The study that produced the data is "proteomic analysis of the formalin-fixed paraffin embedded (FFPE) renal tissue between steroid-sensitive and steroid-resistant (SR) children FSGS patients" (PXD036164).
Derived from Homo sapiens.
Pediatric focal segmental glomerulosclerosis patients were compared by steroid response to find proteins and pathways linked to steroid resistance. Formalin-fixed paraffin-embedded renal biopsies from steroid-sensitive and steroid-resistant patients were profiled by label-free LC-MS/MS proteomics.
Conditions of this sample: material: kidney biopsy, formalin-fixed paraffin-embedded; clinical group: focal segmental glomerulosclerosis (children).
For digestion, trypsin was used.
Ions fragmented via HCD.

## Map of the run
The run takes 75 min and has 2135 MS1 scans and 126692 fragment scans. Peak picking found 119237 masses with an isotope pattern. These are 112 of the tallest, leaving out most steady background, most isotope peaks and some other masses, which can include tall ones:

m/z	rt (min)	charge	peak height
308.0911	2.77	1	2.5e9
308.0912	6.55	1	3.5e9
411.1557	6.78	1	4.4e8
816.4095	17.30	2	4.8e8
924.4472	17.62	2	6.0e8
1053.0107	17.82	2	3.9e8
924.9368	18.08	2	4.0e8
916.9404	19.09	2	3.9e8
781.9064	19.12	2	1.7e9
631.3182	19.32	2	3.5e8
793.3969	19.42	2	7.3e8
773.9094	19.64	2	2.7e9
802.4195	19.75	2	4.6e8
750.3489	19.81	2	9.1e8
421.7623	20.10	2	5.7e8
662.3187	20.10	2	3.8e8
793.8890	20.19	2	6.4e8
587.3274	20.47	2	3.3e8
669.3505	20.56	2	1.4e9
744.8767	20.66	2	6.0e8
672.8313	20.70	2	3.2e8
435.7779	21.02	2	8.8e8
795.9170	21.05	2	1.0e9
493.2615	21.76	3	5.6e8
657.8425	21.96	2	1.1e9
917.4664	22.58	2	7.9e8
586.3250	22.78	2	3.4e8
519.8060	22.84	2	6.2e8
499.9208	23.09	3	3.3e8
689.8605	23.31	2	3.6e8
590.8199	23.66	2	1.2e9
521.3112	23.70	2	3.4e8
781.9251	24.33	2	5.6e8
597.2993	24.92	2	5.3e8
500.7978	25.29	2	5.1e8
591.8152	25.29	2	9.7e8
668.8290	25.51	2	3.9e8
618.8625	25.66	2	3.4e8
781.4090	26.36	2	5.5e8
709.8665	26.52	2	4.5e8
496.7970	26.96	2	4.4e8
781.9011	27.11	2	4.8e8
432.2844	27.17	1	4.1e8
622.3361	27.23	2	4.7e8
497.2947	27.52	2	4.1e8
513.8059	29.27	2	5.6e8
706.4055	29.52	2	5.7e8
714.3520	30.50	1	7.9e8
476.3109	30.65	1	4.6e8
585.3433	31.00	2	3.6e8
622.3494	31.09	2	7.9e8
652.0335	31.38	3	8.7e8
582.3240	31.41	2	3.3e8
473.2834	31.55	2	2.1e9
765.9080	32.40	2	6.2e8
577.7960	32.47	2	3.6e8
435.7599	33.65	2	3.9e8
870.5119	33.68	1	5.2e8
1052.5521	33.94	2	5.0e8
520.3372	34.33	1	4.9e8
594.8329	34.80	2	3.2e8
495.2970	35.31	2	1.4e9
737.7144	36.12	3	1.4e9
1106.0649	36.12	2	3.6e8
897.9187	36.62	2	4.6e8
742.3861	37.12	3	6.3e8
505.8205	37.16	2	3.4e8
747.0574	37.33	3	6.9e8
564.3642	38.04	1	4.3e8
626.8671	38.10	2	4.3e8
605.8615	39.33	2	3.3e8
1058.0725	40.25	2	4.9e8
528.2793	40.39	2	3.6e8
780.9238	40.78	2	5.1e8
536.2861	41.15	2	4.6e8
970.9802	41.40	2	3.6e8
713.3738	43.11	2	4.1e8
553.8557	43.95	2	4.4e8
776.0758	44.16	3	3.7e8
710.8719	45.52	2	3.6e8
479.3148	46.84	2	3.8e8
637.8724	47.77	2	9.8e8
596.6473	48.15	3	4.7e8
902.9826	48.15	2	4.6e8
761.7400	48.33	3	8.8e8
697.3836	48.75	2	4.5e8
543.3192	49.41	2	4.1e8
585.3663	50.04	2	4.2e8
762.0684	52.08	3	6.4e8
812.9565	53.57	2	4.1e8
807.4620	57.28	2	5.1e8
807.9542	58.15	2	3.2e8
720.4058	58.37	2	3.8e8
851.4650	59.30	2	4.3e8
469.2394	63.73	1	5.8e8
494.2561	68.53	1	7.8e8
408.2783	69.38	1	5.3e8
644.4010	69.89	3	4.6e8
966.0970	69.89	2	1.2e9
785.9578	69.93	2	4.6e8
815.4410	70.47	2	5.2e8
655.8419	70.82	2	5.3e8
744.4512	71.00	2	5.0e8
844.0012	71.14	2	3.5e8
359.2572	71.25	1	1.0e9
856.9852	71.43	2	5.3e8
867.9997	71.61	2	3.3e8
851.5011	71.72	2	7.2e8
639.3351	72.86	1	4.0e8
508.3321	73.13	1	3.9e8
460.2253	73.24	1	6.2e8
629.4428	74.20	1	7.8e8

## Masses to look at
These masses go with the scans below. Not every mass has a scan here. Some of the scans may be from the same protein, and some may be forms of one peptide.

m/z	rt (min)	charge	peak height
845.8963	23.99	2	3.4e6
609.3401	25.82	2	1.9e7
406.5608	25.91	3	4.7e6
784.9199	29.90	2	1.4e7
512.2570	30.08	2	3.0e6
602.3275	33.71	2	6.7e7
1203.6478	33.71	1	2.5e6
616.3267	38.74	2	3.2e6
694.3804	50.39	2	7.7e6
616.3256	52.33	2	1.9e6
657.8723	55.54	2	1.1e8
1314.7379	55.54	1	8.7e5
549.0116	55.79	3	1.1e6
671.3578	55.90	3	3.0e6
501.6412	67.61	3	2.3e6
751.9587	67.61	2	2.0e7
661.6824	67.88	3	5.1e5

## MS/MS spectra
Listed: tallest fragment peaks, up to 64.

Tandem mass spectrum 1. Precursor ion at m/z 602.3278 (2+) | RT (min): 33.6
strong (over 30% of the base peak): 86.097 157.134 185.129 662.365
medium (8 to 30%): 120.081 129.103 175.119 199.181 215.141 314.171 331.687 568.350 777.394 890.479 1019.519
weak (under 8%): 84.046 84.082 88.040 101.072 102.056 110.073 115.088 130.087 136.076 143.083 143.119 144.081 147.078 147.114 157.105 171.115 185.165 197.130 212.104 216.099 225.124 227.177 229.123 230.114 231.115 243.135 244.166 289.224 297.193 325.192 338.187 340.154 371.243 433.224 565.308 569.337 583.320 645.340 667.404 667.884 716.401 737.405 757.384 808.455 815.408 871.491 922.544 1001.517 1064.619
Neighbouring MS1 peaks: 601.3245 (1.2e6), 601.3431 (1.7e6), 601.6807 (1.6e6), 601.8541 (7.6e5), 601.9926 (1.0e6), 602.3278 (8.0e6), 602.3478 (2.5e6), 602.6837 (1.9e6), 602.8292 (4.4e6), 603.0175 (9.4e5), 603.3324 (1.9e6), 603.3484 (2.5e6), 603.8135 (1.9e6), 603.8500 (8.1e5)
Peptide: ALELDPNLYR
Probability: 99%
Source protein: Myosin-11 (MYH11, P35749) (or a close relative)
Marked peaks:
175.119  y1
338.187  y2
565.308  y4
662.365  y5
331.687  y5^2
777.394  y6
890.479  y7
1019.519  y8
185.129  b2
314.171  b3
645.340  y5-17
1001.517  y8-18
157.134  a2
212.104  internal PN
215.141  internal LE-28
225.124  internal LE-18
243.135  internal LE
84.046  imm. E-18
86.097  imm. L/I
88.040  imm. D
102.056  imm. E
136.076  imm. Y

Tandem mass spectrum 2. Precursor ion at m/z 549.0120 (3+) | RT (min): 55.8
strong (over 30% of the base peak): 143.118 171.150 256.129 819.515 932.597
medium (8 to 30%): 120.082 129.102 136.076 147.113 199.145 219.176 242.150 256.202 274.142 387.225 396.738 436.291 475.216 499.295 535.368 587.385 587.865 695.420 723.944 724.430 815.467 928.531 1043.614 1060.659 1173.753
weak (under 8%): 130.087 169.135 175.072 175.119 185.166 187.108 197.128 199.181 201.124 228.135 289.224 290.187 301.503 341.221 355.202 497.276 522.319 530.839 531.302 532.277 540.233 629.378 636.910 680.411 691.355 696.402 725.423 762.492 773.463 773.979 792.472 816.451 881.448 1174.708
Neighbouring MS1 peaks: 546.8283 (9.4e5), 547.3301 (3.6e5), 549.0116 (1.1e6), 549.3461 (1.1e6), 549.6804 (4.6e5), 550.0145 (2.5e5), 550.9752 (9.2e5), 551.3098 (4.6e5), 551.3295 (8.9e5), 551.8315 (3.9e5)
Peptide: VVSSVLQLGNIVFK[+14.0157]K
Probability: 90%
Source protein: Myosin-11 (MYH11, P35749)
Marked peaks:
147.113  y1
289.224  y2
436.291  y3
535.368  y4
762.492  y6
819.515  y7
932.597  y8
1060.659  y9
530.839  y9^2
1173.753  y10
587.385  y10^2
636.910  y11^2
680.411  y12^2
723.944  y13^2
773.463  y14^2
199.145  b2
129.102  y1-18
130.087  y1-17
1043.614  y9-17
522.319  y9-17^2
355.202  b4-18
695.420  b7-18
696.402  b7-17
171.150  a2
175.072  internal SS
187.108  internal VS
228.135  internal NI
242.150  internal LQ
256.129  internal VSS-18
274.142  internal VSS
290.187  internal FK[+14.0157]
341.221  internal VLQ
387.225  internal SSVL
120.082  imm. F

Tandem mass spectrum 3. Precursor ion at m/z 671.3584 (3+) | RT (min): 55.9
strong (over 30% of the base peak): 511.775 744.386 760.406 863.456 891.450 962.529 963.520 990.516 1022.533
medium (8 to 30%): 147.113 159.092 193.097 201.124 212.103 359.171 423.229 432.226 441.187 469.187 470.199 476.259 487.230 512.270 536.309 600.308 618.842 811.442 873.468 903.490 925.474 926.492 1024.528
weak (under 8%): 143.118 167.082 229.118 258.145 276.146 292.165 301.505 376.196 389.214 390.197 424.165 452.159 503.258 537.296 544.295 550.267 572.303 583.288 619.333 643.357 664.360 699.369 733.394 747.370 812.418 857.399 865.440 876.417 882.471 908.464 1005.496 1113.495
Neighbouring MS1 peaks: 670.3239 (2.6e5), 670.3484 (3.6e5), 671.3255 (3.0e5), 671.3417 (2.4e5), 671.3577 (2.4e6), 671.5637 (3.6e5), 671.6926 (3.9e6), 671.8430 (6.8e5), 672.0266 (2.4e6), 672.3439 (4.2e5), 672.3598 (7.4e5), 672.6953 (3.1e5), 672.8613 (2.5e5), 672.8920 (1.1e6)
Peptide: [+57.0215]-YVRPGGGFVPNFQLFEK
Probability: 65%
Could also be: something else, 35%
Source protein: Glutathione peroxidase 3 (GPX3, P22352), if the peptide is right
Marked peaks:
147.113  y1
423.229  y3
536.309  y4
664.360  y5
811.442  y6
925.474  y7
1022.533  y8
511.775  y8^2
476.259  b3
744.386  b7
891.450  b8
990.516  b9
544.295  b10^2
258.145  y2-18
908.464  y7-17
1005.496  y8-17
503.258  y8-17^2
193.097  a1
292.165  a2
863.456  a8
962.529  a9
212.103  internal PN
359.171  internal PNF
487.230  internal PNFQ

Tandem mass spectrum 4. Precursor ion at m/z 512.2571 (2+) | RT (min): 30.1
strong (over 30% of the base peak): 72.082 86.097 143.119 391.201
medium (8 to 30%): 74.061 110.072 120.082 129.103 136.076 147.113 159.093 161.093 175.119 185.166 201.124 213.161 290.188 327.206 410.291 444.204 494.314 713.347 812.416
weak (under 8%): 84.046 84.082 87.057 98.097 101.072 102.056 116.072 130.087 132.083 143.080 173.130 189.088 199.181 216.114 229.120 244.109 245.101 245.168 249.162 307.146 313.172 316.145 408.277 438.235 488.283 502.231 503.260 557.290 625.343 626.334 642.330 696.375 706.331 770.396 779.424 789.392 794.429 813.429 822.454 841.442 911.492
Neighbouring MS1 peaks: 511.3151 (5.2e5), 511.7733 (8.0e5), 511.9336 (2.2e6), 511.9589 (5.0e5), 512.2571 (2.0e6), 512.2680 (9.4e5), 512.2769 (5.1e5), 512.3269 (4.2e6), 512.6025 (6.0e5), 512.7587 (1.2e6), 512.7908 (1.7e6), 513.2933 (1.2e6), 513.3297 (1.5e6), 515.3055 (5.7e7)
Peptide: no confident match

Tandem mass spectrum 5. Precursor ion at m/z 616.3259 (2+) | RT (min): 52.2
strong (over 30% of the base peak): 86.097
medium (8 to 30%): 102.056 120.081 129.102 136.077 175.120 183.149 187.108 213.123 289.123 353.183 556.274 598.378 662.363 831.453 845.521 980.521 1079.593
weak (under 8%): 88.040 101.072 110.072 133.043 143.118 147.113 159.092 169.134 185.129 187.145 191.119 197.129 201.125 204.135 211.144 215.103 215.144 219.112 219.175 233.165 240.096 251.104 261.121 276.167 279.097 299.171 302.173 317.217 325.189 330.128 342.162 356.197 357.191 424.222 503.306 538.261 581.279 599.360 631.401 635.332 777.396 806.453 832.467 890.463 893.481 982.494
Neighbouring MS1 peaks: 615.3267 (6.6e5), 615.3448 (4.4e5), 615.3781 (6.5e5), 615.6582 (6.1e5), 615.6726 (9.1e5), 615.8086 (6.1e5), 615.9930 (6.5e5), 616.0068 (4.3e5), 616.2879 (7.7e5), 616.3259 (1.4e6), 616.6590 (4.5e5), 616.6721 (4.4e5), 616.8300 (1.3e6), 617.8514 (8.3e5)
Against scan 1, this peptide measures about 28.00 Da heavier. Recurring here: scan 1's y1, y5, y6 and y7. Shifted by that mass: that scan's b2 to 213.123, b3 to 342.162.
Peptide: [+27.9949]-ALELDPNLYR
Probability: 60%
Could also be: something else, 40%
Source protein: Myosin-11 (MYH11, P35749) (or a close relative), if the peptide is right
Marked peaks:
175.120  y1
662.363  y5
777.396  y6
890.463  y7
213.123  b2
342.162  b3
185.129  a2
325.189  internal PNL
86.097  imm. L/I
88.040  imm. D
102.056  imm. E
136.077  imm. Y

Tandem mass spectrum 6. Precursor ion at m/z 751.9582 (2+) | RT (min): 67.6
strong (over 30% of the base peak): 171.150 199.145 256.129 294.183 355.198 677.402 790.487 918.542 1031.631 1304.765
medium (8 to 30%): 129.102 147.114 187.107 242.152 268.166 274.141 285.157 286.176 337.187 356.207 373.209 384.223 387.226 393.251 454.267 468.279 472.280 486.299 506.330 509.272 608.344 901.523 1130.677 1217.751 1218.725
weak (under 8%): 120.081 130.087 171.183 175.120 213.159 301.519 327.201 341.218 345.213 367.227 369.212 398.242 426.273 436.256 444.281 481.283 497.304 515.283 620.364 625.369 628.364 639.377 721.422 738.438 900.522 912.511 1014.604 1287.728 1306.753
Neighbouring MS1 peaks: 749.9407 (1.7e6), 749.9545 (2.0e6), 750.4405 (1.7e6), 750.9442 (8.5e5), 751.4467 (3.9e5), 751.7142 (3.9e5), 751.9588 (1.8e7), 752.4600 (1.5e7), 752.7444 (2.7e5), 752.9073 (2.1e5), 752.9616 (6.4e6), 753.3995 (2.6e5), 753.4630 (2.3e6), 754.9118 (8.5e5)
Relative to scan 2, this peptide measures about 142.11 Da lighter. Shared peaks include that scan's b2 and y1. Shifted by that mass: scan 2's y3 to 294.183 (y2 here), y4 to 393.251 (y3 here), y7 to 677.402 (y6 here), y8 to 790.487 (y7 here), y9 to 918.542 (y8 here).
Peptide: VVSSVLQLGNIVFK
Probability: 99%
Source protein: Myosin-11 (MYH11, P35749)
Marked peaks:
147.114  y1
294.183  y2
393.251  y3
677.402  y6
790.487  y7
918.542  y8
1031.631  y9
1304.765  y12
199.145  b2
286.176  b3
373.209  b4
472.280  b5
129.102  y1-18
130.087  y1-17
901.523  y8-17
1014.604  y9-17
1287.728  y12-17
268.166  b3-18
355.198  b4-18
454.267  b5-18
171.150  a2
345.213  a4
444.281  a5
187.107  internal VS
213.159  internal VL
242.152  internal LQ
256.129  internal VSS-18
274.141  internal VSS
285.157  internal LGN
341.218  internal VLQ
384.223  internal GNIV
387.226  internal SSVL
398.242  internal LGNI
120.081  imm. F

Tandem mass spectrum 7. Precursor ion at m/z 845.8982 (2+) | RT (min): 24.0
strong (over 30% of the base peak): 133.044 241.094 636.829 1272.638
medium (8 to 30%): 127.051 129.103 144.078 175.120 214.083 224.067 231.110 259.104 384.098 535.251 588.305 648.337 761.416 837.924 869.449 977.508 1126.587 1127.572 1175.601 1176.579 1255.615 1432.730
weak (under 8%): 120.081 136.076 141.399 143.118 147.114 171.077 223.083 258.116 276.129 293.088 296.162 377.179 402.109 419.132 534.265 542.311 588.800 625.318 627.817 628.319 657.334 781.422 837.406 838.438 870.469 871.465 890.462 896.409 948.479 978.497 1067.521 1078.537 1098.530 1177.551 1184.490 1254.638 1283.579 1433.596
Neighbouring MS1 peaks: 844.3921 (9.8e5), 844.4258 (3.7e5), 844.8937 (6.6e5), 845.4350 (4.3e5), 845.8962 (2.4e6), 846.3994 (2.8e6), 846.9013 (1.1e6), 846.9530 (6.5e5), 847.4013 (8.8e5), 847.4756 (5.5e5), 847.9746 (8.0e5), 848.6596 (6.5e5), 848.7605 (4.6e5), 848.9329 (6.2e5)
Peptide: [+57.0215]-NSC[+57.0215]PPTSELLGTSDR
Probability: 65%
Could also be: something else, 35%
Source protein: Glutathione peroxidase 3 (GPX3, P22352), if the peptide is right
Marked peaks:
175.120  y1
377.179  y3
535.251  y5
648.337  y6
761.416  y7
890.462  y8
977.508  y9
1078.537  y10
1175.601  y11
588.305  y11^2
1272.638  y12
636.829  y12^2
259.104  b2
419.132  b3
1254.638  y12-18
1255.615  y12-17
627.817  y12-18^2
628.319  y12-17^2
241.094  b2-18
402.109  b3-17
144.078  a1
231.110  a2
296.162  internal PPT
625.318  internal PPTSEL
133.044  imm. C(cam)

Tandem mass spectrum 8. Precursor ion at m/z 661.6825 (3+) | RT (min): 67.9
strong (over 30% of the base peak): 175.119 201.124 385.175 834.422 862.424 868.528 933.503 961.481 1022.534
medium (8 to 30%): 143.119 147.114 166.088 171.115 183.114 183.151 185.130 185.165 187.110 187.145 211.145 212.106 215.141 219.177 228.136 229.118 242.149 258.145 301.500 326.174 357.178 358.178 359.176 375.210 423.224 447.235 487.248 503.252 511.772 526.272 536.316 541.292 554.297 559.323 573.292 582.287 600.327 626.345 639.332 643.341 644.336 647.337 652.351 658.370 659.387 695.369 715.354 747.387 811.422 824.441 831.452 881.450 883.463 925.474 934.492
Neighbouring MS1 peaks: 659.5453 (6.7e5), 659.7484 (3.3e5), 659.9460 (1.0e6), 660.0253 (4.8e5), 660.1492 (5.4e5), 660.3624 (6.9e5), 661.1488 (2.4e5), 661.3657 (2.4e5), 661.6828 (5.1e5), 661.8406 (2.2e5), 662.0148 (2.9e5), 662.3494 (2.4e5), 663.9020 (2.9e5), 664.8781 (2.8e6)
Peptide: [+27.9949]-YVRPGGGFVPNFQLFEK
Probability: 75%
Could also be: something else, 25%
Source protein: Glutathione peroxidase 3 (GPX3, P22352), if the peptide is right
Marked peaks:
147.114  y1
423.224  y3
536.316  y4
811.422  y6
925.474  y7
1022.534  y8
511.772  y8^2
447.235  b3
715.354  b7
358.178  b7^2
862.424  b8
961.481  b9
258.145  y2-18
647.337  y5-17
503.252  y8-17^2
526.272  b4-18
834.422  a8
747.387  internal PNFQLF

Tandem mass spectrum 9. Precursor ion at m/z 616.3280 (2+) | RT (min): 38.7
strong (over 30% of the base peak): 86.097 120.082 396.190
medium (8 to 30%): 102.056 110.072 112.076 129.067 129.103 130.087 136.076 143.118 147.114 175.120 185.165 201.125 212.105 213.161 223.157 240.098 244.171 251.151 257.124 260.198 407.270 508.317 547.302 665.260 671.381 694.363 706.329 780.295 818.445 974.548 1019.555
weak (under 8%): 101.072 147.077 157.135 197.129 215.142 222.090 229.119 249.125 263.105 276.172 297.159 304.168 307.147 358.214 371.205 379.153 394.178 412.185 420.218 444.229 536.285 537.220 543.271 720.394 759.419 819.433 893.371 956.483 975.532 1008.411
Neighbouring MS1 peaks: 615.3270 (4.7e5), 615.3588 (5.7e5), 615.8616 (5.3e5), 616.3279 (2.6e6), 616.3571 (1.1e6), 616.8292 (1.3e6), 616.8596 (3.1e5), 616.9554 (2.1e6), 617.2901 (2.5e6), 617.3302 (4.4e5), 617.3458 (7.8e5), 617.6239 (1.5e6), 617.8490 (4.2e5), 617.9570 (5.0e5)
Peptide: EQK[+27.9949]FYTFLK
Probability: 90%
Source protein: Glutathione peroxidase 3 (GPX3, P22352)
Marked peaks:
147.114  y1
260.198  y2
407.270  y3
508.317  y4
671.381  y5
818.445  y6
974.548  y7
543.271  b8^2
129.103  y1-18
130.087  y1-17
240.098  b2-18
396.190  b3-18
706.329  b5-18
102.056  a1
249.125  internal TF
276.172  internal K[+27.9949]F-28
304.168  internal K[+27.9949]F
86.097  imm. L/I
101.072  imm. Q
120.082  imm. F
136.076  imm. Y

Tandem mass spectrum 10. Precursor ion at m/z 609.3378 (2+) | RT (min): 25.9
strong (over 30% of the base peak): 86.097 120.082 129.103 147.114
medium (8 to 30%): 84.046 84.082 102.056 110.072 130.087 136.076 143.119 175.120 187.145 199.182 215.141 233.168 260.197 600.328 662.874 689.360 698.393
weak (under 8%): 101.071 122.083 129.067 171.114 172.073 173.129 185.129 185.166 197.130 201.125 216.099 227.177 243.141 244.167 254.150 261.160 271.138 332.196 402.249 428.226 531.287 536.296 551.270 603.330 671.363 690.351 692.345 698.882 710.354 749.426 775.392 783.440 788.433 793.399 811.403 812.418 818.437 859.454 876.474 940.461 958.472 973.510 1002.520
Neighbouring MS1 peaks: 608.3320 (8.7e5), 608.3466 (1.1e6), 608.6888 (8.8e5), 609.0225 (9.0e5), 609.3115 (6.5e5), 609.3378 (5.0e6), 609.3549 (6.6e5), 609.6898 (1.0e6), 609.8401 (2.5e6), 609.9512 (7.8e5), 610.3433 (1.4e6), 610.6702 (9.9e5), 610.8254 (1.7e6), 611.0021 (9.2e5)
Peptide: EQK[+14.0157]FYTFLK
Probability: 65%
Could also be: E[+14.0157]QKFYTFLK, 25%
Source protein: Glutathione peroxidase 3 (GPX3, P22352)
Marked peaks, taking the likeliest candidate:
147.114  y1
260.197  y2
710.354  b5
811.403  b6
958.472  b7
129.103  y1-18
130.087  y1-17
536.296  y8-17^2
692.345  b5-18
793.399  b6-18
940.461  b7-18
102.056  a1
600.328  p-18^2
233.168  internal FL-28
261.160  internal FL
84.046  imm. E-18
84.082  imm. K-17
86.097  imm. L/I
101.071  imm. Q
120.082  imm. F
136.076  imm. Y

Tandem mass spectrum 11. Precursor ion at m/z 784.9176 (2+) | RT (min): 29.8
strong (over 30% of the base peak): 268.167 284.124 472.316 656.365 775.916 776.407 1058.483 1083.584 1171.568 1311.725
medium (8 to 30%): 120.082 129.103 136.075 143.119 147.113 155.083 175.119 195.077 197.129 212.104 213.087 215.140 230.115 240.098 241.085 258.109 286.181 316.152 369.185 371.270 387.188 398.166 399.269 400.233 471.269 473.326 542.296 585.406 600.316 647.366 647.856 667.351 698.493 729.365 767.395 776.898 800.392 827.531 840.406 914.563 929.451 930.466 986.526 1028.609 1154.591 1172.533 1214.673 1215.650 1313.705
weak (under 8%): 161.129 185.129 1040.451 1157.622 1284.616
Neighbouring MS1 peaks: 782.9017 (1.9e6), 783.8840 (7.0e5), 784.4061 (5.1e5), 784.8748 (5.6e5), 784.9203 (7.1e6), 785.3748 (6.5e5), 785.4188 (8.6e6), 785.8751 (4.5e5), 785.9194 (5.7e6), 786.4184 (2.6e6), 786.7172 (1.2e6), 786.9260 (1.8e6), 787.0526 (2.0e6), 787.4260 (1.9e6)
Peptide: not identified

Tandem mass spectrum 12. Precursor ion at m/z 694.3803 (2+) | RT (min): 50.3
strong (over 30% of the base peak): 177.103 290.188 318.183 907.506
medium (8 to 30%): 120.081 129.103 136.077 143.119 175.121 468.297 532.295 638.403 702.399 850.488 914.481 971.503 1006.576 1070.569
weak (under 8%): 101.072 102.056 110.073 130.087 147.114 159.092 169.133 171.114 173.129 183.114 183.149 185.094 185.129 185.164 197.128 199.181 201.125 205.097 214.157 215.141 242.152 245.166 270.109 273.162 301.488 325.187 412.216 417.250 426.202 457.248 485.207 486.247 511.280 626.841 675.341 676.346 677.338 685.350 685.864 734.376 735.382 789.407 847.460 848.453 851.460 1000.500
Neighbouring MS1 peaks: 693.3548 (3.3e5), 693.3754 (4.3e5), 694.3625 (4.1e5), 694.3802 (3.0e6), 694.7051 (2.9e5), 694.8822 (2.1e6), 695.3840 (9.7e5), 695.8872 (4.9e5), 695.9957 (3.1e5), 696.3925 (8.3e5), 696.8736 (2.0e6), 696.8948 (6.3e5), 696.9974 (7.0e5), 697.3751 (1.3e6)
Peptide: [+57.0215]-FLVGPDGIPIM[+15.9949]R
Probability: 70%
Could also be: [+57.0215]-FLVGPDGIP[+15.9949]IMR, 15%; something else, 15%
Source protein: Glutathione peroxidase 3 (GPX3, P22352)
Marked peaks, taking the likeliest candidate:
175.121  y1
532.295  y4
702.399  y6
914.481  y8
971.503  y9
486.247  y9^2
1070.569  y10
205.097  b1
318.183  b2
417.250  b3
468.297  y4-64
638.403  y6-64
850.488  y8-64
907.506  y9-64
1006.576  y10-64
177.103  a1
290.188  a2
685.864  p-17^2
143.119  internal GI-28
171.114  internal GI
270.109  internal GPD
120.081  imm. F

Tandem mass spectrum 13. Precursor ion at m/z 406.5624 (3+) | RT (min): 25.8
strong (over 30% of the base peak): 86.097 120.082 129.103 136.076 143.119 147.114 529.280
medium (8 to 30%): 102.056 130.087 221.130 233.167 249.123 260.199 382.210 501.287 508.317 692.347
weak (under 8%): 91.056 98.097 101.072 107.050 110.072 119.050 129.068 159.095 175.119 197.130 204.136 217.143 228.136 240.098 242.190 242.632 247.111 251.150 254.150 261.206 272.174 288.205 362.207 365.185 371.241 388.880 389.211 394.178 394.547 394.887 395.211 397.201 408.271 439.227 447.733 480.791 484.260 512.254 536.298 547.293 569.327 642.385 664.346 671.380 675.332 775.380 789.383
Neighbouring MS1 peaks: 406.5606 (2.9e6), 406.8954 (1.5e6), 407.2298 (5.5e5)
Relative to scan 9, this peptide measures about 13.98 Da lighter. The peaks in common include scan 9's y1, y2, y4 and y5.
Peptide: EQK[+14.0157]FYTFLK
Probability: 85%
Could also be: something else, 15%
Source protein: Glutathione peroxidase 3 (GPX3, P22352)
Marked peaks:
147.114  y1
260.199  y2
204.136  y3^2
508.317  y4
671.380  y5
547.293  b4
129.103  y1-18
130.087  y1-17
242.190  y2-18
536.298  y8-17^2
240.098  b2-18
382.210  b3-18
529.280  b4-18
692.347  b5-18
397.201  b6-18^2
102.056  a1
221.130  internal TF-28
249.123  internal TF
362.207  internal TFL
86.097  imm. L/I
101.072  imm. Q
120.082  imm. F
136.076  imm. Y

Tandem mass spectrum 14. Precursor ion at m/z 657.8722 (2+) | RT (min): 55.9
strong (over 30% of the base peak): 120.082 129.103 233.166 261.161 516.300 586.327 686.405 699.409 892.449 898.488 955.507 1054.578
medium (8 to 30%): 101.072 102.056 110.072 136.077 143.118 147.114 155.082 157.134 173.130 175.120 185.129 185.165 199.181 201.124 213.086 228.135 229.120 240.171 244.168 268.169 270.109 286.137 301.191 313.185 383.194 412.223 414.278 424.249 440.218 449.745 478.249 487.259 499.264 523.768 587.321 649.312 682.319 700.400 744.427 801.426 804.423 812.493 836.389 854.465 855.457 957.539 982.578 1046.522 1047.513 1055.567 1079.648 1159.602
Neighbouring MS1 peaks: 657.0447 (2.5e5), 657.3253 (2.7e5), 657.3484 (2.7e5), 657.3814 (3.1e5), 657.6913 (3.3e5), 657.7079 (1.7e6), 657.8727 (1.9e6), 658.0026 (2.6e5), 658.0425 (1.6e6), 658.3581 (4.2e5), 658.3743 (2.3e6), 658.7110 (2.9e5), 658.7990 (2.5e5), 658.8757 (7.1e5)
Peptide: FLVGPDGIPIMR
Probability: 99%
Source protein: Glutathione peroxidase 3 (GPX3, P22352)
Marked peaks:
175.120  y1
516.300  y4
686.405  y6
801.426  y7
898.488  y8
449.745  y8^2
955.507  y9
1054.578  y10
261.161  b2
233.166  a2
155.082  internal GP
213.086  internal PD
268.169  internal GIP
270.109  internal GPD
383.194  internal PDGI
120.082  imm. F
Likely also present: SLQDHTPLPGIIIGDIGPK/3 at m/z 657.71, with y1 147.114, b2 201.124, y2 244.168, y3 301.191, y6 586.327, b6 682.319, y7 699.409, y8 812.493, y11 1079.648

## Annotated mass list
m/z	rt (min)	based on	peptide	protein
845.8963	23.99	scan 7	[+57.0215]-NSC[+57.0215]PPTSELLGTSDR (uncertain)	GPX3, if the peptide is right
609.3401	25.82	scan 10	EQK[+14.0157]FYTFLK (site uncertain)	GPX3
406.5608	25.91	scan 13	EQK[+14.0157]FYTFLK	GPX3
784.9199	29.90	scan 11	no label	-
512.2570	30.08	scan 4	no label	-
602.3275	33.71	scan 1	ALELDPNLYR	MYH11 (or a close relative)
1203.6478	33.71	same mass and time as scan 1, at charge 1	ALELDPNLYR	MYH11 (or a close relative)
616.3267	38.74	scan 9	EQK[+27.9949]FYTFLK	GPX3
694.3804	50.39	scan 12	[+57.0215]-FLVGPDGIPIM[+15.9949]R (site uncertain)	GPX3
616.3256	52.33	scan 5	[+27.9949]-ALELDPNLYR (uncertain)	MYH11 (or a close relative), if the peptide is right
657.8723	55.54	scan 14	FLVGPDGIPIMR	GPX3
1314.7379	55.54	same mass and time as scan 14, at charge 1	FLVGPDGIPIMR	GPX3
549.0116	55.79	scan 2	VVSSVLQLGNIVFK[+14.0157]K	MYH11
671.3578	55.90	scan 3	[+57.0215]-YVRPGGGFVPNFQLFEK (uncertain)	GPX3, if the peptide is right
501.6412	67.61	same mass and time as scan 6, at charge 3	VVSSVLQLGNIVFK	MYH11
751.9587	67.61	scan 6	VVSSVLQLGNIVFK	MYH11
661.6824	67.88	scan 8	[+27.9949]-YVRPGGGFVPNFQLFEK (uncertain)	GPX3, if the peptide is right

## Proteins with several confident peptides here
- Scans 1, 2 and 6: 3 peptides of Myosin-11 (MYH11, P35749). These scans cover residues 349-363 and 753-762 of its 1972 residues. 1 of the peptides could also come from a close relative. Scan 5 may belong here too.
- Scans 9, 10, 12, 13 and 14: 2 peptides of Glutathione peroxidase 3 (GPX3, P22352). These scans cover residues 145-153 and 186-197 of its 226 residues. Scans 3, 7 and 8 may belong here too.